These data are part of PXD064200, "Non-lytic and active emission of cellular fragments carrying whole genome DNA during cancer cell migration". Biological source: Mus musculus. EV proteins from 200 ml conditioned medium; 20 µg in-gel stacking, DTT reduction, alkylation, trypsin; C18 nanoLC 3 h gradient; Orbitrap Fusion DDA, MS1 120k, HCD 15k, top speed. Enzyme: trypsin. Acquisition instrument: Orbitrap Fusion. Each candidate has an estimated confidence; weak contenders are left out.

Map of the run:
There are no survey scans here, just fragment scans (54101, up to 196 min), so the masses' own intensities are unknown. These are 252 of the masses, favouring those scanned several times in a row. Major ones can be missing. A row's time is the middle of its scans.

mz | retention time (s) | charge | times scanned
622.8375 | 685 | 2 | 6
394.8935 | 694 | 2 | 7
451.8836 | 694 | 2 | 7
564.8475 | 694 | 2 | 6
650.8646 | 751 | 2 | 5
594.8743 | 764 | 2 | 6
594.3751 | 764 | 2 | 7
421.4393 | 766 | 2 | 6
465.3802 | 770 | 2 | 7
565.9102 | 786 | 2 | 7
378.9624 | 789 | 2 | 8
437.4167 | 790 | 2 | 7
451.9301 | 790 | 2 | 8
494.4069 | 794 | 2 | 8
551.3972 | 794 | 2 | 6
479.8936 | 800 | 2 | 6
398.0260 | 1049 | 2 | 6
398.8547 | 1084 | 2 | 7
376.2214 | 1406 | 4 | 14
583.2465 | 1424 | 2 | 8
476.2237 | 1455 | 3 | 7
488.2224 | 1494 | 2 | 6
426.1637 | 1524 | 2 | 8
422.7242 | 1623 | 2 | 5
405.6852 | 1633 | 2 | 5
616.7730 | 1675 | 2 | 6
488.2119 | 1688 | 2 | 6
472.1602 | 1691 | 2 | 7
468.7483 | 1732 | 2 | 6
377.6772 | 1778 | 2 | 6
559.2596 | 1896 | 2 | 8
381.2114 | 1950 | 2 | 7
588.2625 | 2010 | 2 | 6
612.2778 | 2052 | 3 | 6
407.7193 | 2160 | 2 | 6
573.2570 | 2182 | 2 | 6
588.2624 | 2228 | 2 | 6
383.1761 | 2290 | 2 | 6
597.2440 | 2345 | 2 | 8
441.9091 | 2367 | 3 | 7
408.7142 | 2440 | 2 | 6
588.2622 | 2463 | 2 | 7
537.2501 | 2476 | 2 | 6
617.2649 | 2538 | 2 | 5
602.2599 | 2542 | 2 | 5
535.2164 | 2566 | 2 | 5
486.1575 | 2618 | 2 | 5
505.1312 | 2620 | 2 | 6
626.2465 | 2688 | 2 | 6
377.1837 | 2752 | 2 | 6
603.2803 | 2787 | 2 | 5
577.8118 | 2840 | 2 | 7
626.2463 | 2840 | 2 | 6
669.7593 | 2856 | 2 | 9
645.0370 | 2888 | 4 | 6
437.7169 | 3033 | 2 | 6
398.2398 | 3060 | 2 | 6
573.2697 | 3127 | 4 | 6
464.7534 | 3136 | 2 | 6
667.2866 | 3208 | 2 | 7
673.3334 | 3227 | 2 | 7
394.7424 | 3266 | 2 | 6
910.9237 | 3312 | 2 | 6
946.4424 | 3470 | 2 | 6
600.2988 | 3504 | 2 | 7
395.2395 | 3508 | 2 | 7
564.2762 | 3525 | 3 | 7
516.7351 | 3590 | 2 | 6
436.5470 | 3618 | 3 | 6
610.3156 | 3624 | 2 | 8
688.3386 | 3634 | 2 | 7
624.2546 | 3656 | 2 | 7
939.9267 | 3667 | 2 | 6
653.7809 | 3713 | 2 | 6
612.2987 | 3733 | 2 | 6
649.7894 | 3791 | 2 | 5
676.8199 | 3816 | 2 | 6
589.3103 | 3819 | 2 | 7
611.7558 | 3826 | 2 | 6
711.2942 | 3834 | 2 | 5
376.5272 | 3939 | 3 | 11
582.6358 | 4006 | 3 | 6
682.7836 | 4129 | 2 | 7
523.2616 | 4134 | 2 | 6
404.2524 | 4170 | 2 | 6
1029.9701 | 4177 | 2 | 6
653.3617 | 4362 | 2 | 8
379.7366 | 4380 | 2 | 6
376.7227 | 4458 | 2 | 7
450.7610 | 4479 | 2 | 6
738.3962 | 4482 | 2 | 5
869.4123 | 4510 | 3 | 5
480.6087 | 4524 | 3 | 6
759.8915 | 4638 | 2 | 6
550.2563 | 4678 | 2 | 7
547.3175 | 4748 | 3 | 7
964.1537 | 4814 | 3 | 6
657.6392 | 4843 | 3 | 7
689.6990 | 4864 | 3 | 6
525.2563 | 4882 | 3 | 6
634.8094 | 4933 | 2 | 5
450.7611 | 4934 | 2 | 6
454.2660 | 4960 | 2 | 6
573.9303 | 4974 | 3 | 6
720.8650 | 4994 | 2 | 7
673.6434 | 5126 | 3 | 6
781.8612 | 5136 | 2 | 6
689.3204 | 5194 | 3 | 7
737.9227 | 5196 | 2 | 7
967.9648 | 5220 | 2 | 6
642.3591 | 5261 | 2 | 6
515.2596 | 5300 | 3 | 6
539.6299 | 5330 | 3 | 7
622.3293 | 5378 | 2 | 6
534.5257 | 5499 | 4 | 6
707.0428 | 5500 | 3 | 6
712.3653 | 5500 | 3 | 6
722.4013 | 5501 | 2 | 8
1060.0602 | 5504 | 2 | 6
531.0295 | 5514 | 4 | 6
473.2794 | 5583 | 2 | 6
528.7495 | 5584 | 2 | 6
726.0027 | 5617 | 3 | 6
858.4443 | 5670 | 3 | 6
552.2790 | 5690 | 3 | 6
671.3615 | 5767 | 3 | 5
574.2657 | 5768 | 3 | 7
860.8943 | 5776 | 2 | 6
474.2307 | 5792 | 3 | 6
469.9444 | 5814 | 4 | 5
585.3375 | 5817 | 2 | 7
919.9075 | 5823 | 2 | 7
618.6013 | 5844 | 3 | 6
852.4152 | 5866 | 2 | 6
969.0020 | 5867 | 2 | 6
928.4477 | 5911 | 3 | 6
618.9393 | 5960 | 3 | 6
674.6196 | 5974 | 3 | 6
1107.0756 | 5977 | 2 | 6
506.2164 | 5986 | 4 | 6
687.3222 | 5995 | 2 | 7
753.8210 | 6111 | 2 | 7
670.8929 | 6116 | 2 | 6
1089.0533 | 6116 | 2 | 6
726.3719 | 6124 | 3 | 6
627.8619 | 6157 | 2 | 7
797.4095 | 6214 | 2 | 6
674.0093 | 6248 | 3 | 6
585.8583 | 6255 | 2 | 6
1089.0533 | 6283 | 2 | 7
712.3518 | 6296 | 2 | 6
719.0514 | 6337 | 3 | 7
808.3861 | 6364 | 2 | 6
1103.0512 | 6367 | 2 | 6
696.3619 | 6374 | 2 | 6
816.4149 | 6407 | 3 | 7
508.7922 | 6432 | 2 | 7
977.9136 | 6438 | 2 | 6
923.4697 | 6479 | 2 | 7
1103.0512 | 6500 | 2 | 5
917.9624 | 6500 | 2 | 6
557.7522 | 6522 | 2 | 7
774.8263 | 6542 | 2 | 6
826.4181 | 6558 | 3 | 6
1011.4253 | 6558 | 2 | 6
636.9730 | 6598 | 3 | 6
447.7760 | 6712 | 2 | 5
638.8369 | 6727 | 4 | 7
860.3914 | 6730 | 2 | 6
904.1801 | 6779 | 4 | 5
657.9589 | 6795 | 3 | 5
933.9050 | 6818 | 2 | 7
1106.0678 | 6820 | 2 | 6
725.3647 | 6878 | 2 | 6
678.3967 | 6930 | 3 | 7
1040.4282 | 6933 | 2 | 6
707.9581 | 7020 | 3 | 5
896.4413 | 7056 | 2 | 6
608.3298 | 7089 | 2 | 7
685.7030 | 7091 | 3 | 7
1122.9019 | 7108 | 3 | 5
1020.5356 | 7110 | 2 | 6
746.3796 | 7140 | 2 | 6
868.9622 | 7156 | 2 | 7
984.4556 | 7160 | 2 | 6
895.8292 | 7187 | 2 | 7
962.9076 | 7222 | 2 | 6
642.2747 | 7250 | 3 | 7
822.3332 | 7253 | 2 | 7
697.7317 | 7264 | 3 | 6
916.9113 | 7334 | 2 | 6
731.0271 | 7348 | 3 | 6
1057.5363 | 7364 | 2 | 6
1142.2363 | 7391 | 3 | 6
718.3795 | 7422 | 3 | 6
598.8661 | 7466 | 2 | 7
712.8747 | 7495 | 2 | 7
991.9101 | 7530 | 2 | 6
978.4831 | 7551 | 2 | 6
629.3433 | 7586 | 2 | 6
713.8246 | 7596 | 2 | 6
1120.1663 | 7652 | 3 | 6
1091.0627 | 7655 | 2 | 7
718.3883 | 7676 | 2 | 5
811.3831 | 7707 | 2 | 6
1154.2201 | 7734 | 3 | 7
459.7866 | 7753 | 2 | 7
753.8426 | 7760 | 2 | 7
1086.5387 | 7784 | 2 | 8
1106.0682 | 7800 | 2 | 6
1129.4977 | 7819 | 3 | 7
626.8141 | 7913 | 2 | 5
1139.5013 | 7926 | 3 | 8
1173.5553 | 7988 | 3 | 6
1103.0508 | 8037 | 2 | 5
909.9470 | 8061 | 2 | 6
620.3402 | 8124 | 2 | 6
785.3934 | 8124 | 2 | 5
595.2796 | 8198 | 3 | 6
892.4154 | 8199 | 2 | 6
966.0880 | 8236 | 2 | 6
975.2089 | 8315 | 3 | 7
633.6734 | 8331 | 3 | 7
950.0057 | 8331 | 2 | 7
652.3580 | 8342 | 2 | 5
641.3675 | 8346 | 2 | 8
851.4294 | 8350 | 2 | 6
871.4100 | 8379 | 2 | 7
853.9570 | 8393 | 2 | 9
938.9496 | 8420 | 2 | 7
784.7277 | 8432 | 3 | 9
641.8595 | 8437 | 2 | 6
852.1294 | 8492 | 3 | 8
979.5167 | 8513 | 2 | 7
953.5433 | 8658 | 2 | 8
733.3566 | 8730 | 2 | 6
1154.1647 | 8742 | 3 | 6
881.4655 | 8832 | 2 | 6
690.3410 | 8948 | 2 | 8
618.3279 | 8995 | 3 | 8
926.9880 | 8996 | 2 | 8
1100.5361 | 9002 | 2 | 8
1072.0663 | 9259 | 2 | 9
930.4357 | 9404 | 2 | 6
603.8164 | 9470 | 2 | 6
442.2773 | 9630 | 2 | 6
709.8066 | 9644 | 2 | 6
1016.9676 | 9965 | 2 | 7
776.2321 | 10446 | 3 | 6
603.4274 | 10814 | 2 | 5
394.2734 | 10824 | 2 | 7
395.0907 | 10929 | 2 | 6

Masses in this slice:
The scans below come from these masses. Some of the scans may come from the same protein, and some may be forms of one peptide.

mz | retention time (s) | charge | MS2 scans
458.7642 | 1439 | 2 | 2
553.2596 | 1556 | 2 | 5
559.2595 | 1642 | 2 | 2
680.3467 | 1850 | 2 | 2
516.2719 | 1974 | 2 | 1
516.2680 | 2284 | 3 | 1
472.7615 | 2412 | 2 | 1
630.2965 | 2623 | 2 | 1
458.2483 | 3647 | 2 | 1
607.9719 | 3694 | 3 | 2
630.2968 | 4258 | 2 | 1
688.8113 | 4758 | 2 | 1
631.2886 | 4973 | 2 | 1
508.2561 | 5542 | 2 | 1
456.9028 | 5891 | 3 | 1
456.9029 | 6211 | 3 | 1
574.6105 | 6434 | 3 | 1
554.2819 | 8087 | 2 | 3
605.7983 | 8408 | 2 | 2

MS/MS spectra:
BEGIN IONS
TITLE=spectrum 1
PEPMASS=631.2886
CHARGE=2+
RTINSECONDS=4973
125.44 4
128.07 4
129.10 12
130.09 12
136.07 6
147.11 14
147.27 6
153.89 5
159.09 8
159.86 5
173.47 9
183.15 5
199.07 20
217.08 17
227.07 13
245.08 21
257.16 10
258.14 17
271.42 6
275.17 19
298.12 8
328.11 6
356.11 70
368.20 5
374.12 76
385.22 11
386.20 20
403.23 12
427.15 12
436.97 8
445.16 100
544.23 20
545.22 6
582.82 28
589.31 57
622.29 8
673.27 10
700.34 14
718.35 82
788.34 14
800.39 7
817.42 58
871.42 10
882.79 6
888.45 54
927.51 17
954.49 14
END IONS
Best match: [+27.9949]-ESEAVEWQQK
Probability: 85%
Peak annotations: y1 = 147.11, y2 = 275.17, y3 = 403.23, y4 = 589.31, y5 = 718.35, y6 = 817.42, y7 = 888.45, b2 = 245.08, b3 = 374.12, b4 = 445.16, b5 = 544.23, b6 = 673.27, y1-H2O = 129.10, y1-NH3 = 130.09, y2-H2O = 257.16, y2-NH3 = 258.14, y3-H2O = 385.22, y3-NH3 = 386.20, y5-H2O = 700.34, y6-NH3 = 800.39, y7-NH3 = 871.42, b2-H2O = 227.07, b3-H2O = 356.11, b4-H2O = 427.15, a2 = 217.08, imm W = 159.09

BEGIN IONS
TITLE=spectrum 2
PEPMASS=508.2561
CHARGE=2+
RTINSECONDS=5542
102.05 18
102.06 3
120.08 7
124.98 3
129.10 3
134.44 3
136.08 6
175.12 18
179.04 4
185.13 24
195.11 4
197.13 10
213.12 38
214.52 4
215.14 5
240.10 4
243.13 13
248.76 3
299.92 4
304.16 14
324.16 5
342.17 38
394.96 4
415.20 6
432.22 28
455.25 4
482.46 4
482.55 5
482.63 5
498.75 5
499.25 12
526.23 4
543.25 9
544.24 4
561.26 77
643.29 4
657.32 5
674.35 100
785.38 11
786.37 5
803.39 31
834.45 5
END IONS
Best match: [+27.9949]-ALELEQER
Probability: 85%
Peak annotations: y1 = 175.12, y2 = 304.16, y3 = 432.22, y4 = 561.26, y5 = 674.35, y6 = 803.39, b2 = 213.12, b3 = 342.17, b4 = 455.25, y3-NH3 = 415.20, y4-H2O = 543.25, y5-NH3 = 657.32, y6-H2O = 785.38, y6-NH3 = 786.37, b2-H2O = 195.11, b3-H2O = 324.16, a2 = 185.13, precursor-H2O++ = 499.25, LE-CO internal = 215.14, LE internal = 243.13, imm E = 102.05

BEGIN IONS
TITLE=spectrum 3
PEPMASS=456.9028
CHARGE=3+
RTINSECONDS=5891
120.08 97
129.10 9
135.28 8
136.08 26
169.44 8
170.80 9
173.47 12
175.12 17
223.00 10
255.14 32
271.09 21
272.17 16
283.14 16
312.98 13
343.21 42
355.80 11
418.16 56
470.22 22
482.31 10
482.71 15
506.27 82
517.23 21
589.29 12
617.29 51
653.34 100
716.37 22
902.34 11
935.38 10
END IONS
Best match: K[+58.0055]APDFVFYAPR
Probability: 60%
Peak annotations: y1 = 175.12, y2 = 272.17, y3 = 343.21, y4 = 506.27, y5 = 653.34, b4 = 470.22, b5 = 617.29, b6 = 716.37, y2-NH3 = 255.14, imm F = 120.08, imm Y = 136.08

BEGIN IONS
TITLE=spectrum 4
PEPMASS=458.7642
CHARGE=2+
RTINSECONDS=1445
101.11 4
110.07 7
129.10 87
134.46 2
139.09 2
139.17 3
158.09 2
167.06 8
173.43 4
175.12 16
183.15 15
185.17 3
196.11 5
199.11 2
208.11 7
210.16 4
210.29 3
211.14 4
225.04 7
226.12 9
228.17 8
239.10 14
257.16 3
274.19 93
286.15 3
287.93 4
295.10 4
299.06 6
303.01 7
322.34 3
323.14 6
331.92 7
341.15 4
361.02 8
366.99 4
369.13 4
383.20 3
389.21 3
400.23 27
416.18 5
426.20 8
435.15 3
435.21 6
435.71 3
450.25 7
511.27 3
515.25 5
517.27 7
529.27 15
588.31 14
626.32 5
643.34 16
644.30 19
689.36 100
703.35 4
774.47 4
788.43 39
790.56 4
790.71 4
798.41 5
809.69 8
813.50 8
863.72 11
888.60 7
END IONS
Best match: KVTAQDVR
Probability: 99%
Peak annotations: y1 = 175.12, y2 = 274.19, y3 = 389.21, y4 = 517.27, y5 = 588.31, y6 = 689.36, y7 = 788.43, b2 = 228.17, b6 = 643.34, y1-NH3 = 158.09, y2-NH3 = 257.16, y5-NH3++ = 286.15, b2-H2O = 210.16, b2-NH3 = 211.14, b6-NH3 = 626.32, a1 = 101.11, precursor-NH3++ = 450.25, TAQD internal = 416.18

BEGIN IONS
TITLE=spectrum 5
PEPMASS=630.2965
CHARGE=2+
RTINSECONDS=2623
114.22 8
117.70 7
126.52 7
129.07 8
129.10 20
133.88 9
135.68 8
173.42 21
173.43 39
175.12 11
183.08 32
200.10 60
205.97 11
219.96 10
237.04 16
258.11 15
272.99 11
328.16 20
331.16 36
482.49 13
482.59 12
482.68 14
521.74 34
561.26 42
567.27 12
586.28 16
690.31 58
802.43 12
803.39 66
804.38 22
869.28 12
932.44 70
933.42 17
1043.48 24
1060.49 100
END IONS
Best match: AQQELEEQT[+27.9949]R
Probability: 85%
Peak annotations: y1 = 175.12, y4 = 561.26, y5 = 690.31, y6 = 803.39, y7 = 932.44, y8 = 1060.49, b2 = 200.10, b3 = 328.16, y8-H2O++ = 521.74, b2-NH3 = 183.08, QE internal = 258.11

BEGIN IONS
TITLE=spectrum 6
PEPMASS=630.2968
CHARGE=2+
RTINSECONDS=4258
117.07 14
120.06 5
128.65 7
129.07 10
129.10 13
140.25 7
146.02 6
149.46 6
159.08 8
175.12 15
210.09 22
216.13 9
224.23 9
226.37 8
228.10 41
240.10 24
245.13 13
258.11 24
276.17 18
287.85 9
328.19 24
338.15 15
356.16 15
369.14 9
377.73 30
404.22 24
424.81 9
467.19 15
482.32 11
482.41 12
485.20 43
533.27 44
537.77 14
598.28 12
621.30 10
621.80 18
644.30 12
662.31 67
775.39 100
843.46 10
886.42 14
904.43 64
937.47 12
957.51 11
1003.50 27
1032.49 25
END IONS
Best match: [+27.9949]-AQQELEEQTR
Probability: 90%
Peak annotations: y1 = 175.12, y2 = 276.17, y3 = 404.22, y4 = 533.27, y5 = 662.31, y6 = 775.39, y7 = 904.43, y8 = 1032.49, b2 = 228.10, b3 = 356.16, b4 = 485.20, b5 = 598.28, y5-H2O = 644.30, y7-H2O = 886.42, b2-H2O = 210.09, b3-H2O = 338.15, b4-H2O = 467.19, precursor-H2O++ = 621.30, QE-H2O internal = 240.10, QE internal = 258.11

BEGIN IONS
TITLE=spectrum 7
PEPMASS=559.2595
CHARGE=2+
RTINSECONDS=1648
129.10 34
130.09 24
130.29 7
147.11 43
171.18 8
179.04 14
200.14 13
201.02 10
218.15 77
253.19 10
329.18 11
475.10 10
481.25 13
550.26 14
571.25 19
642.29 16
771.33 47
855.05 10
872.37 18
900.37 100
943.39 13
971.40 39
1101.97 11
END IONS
Best match: [+27.9949]-ERQEAEEAK
Probability: 80%
Peak annotations: y1 = 147.11, y2 = 218.15, b4 = 571.25, b5 = 642.29, b6 = 771.33, b7 = 900.37, b8 = 971.40, y1-H2O = 129.10, y1-NH3 = 130.09, y2-H2O = 200.14, y3-H2O = 329.18, precursor-H2O++ = 550.26

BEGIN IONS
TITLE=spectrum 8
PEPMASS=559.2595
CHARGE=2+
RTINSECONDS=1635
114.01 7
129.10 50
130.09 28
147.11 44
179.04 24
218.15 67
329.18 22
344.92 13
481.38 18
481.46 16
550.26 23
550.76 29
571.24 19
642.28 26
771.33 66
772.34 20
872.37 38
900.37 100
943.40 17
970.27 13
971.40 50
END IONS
Best match: [+27.9949]-ERQEAEEAK
Probability: 70%
Peak annotations: y1 = 147.11, y2 = 218.15, b5 = 642.28, b6 = 771.33, b7 = 900.37, b8 = 971.40, y1-H2O = 129.10, y1-NH3 = 130.09, y3-H2O = 329.18, a7 = 872.37

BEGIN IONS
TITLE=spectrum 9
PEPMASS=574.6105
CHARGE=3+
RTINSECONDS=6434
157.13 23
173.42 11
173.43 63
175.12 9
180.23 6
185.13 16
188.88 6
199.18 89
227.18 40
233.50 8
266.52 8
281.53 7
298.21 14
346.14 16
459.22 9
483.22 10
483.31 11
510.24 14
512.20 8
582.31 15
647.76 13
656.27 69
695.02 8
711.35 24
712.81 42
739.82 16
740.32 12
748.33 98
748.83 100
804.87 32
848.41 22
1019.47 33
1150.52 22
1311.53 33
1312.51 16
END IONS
Best match: ILALC[+58.0055]MGNHELYMR
Probability: 99%
Peak annotations: y1 = 175.12, y4 = 582.31, y5 = 711.35, y6 = 848.41, y8 = 1019.47, y8++ = 510.24, y9 = 1150.52, y10 = 1311.53, y10++ = 656.27, y11++ = 712.81, y12++ = 748.33, y13++ = 804.87, b2 = 227.18, b3 = 298.21, y10-NH3++ = 647.76, a2 = 199.18, LA-CO internal = 157.13, LA internal = 185.13, ALC[+58.0055] internal = 346.14, y12++ isotope = 748.83

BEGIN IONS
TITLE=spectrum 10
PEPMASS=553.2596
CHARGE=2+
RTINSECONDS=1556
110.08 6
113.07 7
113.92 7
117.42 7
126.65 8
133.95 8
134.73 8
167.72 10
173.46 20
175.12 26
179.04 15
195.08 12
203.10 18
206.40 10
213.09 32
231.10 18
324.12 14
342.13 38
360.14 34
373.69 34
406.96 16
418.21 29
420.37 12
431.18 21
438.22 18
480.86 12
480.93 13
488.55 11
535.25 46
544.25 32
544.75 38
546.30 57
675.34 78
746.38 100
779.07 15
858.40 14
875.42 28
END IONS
Best match: [+27.9949]-TTEAEKNER
Probability: 85%
Peak annotations: y1 = 175.12, y3 = 418.21, y4 = 546.30, y5 = 675.34, y6 = 746.38, y6++ = 373.69, y7 = 875.42, y7++ = 438.22, b2 = 231.10, b3 = 360.14, b4 = 431.18, y7-NH3 = 858.40, b2-H2O = 213.09, b3-H2O = 342.13, a2 = 203.10, precursor-H2O++ = 544.25, precursor-NH3++ = 544.75

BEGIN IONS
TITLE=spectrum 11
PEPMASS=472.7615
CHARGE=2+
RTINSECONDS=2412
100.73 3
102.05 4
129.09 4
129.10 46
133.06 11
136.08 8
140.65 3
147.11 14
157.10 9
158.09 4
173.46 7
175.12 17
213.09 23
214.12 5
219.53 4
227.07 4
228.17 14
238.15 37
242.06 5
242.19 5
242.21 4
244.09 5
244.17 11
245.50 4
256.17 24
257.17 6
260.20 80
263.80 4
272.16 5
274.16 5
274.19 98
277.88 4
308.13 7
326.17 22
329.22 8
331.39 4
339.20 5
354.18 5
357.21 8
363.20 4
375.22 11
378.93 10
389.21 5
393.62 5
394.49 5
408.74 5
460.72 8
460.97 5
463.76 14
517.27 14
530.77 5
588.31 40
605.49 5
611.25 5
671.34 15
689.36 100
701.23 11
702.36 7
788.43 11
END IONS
Relative to scan 4, this peptide measures about 27.99 Da heavier. The peaks in common include that scan's y1, y2, y3, y4, y5, y6 and y7. Shifted by that mass: that scan's b2 to 256.17, b6 to 671.34.
Best match: [+27.9949]-KVTAQDVR
Probability: 75%
Other contenders: K[+27.9949]VTAQDVR (10%)
Peak annotations (first sequence): y1 = 175.12, y2 = 274.19, y3 = 389.21, y4 = 517.27, y5 = 588.31, y6 = 689.36, y7 = 788.43, b1 = 157.10, b2 = 256.17, b3 = 357.21, b6 = 671.34, y1-NH3 = 158.09, b2-H2O = 238.15, b3-H2O = 339.20, a1 = 129.10, a2 = 228.17, a3 = 329.22, precursor-H2O++ = 463.76, QD internal = 244.09, VTA internal = 272.16

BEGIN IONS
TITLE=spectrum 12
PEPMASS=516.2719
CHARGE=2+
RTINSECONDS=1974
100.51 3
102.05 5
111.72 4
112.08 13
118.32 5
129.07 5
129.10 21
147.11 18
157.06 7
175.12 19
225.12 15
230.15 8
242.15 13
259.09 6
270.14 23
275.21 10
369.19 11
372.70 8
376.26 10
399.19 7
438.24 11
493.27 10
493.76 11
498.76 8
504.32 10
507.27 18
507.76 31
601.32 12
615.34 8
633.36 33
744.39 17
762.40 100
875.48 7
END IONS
Best match: [+27.9949]-QIEEQTKK
Probability: 90%
Peak annotations: y1 = 147.11, y2 = 275.21, y3 = 376.26, y4 = 504.32, y5 = 633.36, y6 = 762.40, y7 = 875.48, y7++ = 438.24, b1 = 157.06, b2 = 270.14, b3 = 399.19, y1-H2O = 129.10, y5-H2O = 615.34, y6-H2O = 744.39, y6-H2O++ = 372.70, a1 = 129.07, a2 = 242.15, precursor-H2O++ = 507.27, precursor-NH3++ = 507.76, TK internal = 230.15, EE internal = 259.09, imm E = 102.05

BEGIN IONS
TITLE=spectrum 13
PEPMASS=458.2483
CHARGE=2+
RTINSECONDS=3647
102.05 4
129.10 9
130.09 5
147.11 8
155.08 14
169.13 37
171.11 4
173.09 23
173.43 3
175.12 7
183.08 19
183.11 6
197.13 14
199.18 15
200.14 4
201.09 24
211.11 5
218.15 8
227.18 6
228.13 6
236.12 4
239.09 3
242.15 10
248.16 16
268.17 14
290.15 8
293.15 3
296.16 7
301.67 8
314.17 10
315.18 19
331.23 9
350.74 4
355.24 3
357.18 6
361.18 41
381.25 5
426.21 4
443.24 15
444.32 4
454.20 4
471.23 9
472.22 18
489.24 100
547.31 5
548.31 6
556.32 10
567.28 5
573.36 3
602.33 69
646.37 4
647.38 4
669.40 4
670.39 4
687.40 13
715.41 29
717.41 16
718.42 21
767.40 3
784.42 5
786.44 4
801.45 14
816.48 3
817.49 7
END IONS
Best match: EALLQAS[+27.9949]R
Probability: 90%
Peak annotations: y1 = 175.12, y2 = 290.15, y3 = 361.18, y4 = 489.24, y5 = 602.33, y5++ = 301.67, y6 = 715.41, b2 = 201.09, b3 = 314.17, y4-H2O = 471.23, y4-NH3 = 472.22, y4-H2O++ = 236.12, y5-NH3++ = 293.15, b2-H2O = 183.08, b3-H2O = 296.16, a1 = 102.05, a2 = 173.09, LL-CO internal = 199.18, LL internal = 227.18, LQ internal = 242.15, LLQ internal = 355.24

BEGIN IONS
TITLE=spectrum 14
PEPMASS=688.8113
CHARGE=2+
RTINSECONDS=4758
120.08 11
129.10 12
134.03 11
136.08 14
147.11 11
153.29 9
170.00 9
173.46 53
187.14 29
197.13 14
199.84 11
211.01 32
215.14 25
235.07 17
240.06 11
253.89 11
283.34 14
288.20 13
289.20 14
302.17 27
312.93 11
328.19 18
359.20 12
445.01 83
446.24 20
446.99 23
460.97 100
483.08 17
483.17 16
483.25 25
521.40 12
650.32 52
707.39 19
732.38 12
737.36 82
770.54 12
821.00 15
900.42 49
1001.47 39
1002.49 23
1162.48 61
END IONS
Best match: LTC[+58.0055]TYSGFSSPR
Probability: 99%
Peak annotations: y3 = 359.20, y4 = 446.24, y6 = 650.32, y7 = 737.36, y8 = 900.42, y9 = 1001.47, y10 = 1162.48, b2 = 215.14, b2-H2O = 197.13, a2 = 187.14, imm F = 120.08, imm Y = 136.08

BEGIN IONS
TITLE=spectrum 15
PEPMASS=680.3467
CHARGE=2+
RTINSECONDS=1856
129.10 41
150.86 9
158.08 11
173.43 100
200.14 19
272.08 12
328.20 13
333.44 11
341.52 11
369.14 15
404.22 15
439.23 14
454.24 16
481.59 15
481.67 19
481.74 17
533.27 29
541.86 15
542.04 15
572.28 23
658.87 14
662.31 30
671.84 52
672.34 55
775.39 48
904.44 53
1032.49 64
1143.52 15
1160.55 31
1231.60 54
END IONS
Against scan 6, the neutral mass is about 100.10 Da heavier. The peaks in common include scan 6's y3, y4, y5, y6, y7 and y8. Shifted by that mass: scan 6's b2 to 328.20 (b3 here).
Best match: KAQQELEEQTR
Probability: 99%
Peak annotations: y3 = 404.22, y4 = 533.27, y5 = 662.31, y6 = 775.39, y7 = 904.44, y8 = 1032.49, y9 = 1160.55, y10 = 1231.60, b2 = 200.14, b3 = 328.20, y9-NH3 = 1143.52, b4-NH3 = 439.23, precursor-NH3++ = 671.84, precursor-NH3++ isotope = 672.34

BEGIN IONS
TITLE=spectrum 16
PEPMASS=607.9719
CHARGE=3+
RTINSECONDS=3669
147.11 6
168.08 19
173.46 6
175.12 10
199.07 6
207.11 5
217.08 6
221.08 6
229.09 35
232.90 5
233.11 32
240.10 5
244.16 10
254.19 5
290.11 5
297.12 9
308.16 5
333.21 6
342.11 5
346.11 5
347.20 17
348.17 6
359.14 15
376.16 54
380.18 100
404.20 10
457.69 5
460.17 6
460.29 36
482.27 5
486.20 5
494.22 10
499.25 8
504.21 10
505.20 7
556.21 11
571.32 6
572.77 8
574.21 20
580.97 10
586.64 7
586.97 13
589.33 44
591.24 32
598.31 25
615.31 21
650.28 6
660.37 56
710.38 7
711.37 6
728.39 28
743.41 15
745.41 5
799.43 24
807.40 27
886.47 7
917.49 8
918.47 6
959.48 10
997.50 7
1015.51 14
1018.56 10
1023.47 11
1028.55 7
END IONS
Best match: KTQEQLASEM[+15.9949]AELTAR
Probability: 99%
Peak annotations: y1 = 175.12, y3 = 347.20, y4 = 460.29, y5 = 589.33, y6 = 660.37, y7 = 807.40, y7++ = 404.20, y9 = 1023.47, b5 = 615.31, b5++ = 308.16, b6 = 728.39, b7 = 799.43, b8 = 886.47, b9 = 1015.51, y5-H2O = 571.32, y7-CH4SO = 743.41, y9-CH4SO = 959.48, b6-H2O = 710.38, b6-NH3 = 711.37, b9-H2O = 997.50, b9-H2O++ = 499.25, b10-H2O++ = 572.77

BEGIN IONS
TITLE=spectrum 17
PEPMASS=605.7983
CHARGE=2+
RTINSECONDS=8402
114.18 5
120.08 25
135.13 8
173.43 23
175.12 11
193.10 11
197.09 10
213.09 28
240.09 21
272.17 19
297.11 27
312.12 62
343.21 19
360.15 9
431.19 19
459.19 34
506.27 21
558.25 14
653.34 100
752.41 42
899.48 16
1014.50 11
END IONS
Best match: [+27.9949]-APDFVFYAPR
Probability: 90%
Peak annotations: y1 = 175.12, y2 = 272.17, y3 = 343.21, y4 = 506.27, y5 = 653.34, y6 = 752.41, y7 = 899.48, y8 = 1014.50, b2 = 197.09, b3 = 312.12, b4 = 459.19, b5 = 558.25, a4 = 431.19, PD internal = 213.09, PDF internal = 360.15, imm F = 120.08

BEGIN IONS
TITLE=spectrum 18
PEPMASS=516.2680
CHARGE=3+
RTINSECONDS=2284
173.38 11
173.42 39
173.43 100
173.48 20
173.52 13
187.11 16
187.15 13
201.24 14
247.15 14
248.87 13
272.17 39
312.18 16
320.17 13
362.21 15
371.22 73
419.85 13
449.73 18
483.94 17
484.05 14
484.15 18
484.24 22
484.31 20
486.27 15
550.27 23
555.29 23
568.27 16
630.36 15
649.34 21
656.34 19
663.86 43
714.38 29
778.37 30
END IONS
Best match: RK[+58.0055]PDTIEVQQM[+15.9949]K
Probability: 35%
Peak annotations: y4 = 550.27, y5 = 649.34, y6 = 778.37, b4 = 555.29, b5 = 656.34, b7++ = 449.73, y6-CH4SO = 714.38

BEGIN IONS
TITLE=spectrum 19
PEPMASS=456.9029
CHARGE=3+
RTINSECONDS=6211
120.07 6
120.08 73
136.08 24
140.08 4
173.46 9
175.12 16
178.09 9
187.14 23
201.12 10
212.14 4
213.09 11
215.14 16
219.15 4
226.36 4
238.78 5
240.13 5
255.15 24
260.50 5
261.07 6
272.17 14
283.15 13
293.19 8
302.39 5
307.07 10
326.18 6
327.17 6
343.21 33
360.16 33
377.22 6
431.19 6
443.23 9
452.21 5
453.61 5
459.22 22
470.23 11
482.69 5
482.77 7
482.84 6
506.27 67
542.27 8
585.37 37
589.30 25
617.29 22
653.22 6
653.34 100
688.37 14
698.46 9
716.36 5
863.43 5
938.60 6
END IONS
Relative to scan 17, this peptide measures about 158.10 Da heavier. The peaks in common include that scan's y1, y2, y3, y4 and y5. Shifted by that mass: that scan's b3 to 470.23 (b4 here), b4 to 617.29 (b5 here), b5 to 716.36 (b6 here).
Best match: K[+58.0055]APDFVFYAPR
Probability: 75%
Peak annotations: y1 = 175.12, y2 = 272.17, y3 = 343.21, y4 = 506.27, y5 = 653.34, y5++ = 327.17, b4 = 470.23, b5 = 617.29, b6 = 716.36, b7 = 863.43, y2-NH3 = 255.15, y3-NH3 = 326.18, b2-H2O = 240.13, b4-H2O = 452.21, a5 = 589.30, a6 = 688.37, PD internal = 213.09, PDF internal = 360.16, APDF internal = 431.19, PDFV internal = 459.22, imm F = 120.08, imm Y = 136.08

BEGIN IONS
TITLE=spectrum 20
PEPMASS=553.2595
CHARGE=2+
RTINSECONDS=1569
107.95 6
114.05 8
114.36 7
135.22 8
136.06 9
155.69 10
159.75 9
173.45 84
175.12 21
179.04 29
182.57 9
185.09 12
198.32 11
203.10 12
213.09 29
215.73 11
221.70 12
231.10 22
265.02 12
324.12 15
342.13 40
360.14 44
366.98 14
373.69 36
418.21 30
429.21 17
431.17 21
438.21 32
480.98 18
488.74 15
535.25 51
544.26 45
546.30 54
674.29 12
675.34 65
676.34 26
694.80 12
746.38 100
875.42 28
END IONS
Same precursor as scan 10 and at about the same time. Recurring here: scan 10's y1, y3, y4, y5, y6, y6++, y7 and y7++.
Best match: [+27.9949]-TTEAEKNER
Probability: 90%
Peak annotations: y1 = 175.12, y3 = 418.21, y4 = 546.30, y5 = 675.34, y6 = 746.38, y6++ = 373.69, y7 = 875.42, y7++ = 438.21, y8++ = 488.74, b2 = 231.10, b3 = 360.14, b4 = 431.17, y7-H2O++ = 429.21, b2-H2O = 213.09, b3-H2O = 342.13, a2 = 203.10, precursor-H2O++ = 544.26

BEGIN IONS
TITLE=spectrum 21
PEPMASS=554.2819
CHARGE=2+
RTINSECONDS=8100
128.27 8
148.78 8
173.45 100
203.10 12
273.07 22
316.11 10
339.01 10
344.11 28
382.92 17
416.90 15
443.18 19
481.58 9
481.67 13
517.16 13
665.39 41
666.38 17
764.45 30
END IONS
Best match: [+27.9949]-EDAVLEYLK
Probability: 40%
Peak annotations: y5 = 665.39, y6 = 764.45, b2 = 273.07, b3 = 344.11, b4 = 443.18, a3 = 316.11

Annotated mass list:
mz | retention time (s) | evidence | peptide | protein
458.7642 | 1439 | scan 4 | KVTAQDVR | Msn
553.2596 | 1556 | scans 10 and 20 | [+27.9949]-TTEAEKNER | Msn
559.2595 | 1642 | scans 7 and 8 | [+27.9949]-ERQEAEEAK (uncertain) | Msn, if the peptide is right
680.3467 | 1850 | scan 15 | KAQQELEEQTR | Msn
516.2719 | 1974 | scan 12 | [+27.9949]-QIEEQTKK | Msn
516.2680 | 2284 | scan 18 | RK[+58.0055]PDTIEVQQM[+15.9949]K (only a guess) | Msn (or a close relative), if the peptide is right
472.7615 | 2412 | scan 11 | [+27.9949]-KVTAQDVR (site uncertain) | Msn
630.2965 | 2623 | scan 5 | AQQELEEQT[+27.9949]R | Msn
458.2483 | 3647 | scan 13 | EALLQAS[+27.9949]R | Msn
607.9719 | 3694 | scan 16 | KTQEQLASEM[+15.9949]AELTAR | Msn
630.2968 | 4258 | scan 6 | [+27.9949]-AQQELEEQTR | Msn
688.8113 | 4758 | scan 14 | LTC[+58.0055]TYSGFSSPR | F11r
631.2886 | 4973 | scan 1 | [+27.9949]-ESEAVEWQQK | Msn
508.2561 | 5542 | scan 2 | [+27.9949]-ALELEQER | Msn (or a close relative)
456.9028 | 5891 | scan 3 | K[+58.0055]APDFVFYAPR (uncertain) | Msn (or a close relative), if the peptide is right
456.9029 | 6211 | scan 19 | K[+58.0055]APDFVFYAPR (uncertain) | Msn (or a close relative), if the peptide is right
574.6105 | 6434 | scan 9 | ILALC[+58.0055]MGNHELYMR | Msn (or a close relative)
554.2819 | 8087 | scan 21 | [+27.9949]-EDAVLEYLK (only a guess) | Msn, if the peptide is right
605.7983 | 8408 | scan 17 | [+27.9949]-APDFVFYAPR | Msn (or a close relative)

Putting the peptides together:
- Scans 1, 2, 4, 5, 6, 9, 10, 11, 12, 13, 15, 16, 17 and 20: 11 peptides of Moesin (Msn, P26041). These scans cover residues 64-71, 264-273, 280-293, 353-370, 372-379, 401-408, 412-427, 439-448 and 509-517 of its 577 residues. 3 of the peptides could also come from a close relative. Scans 3, 7, 8, 18, 19 and 21 may belong here too.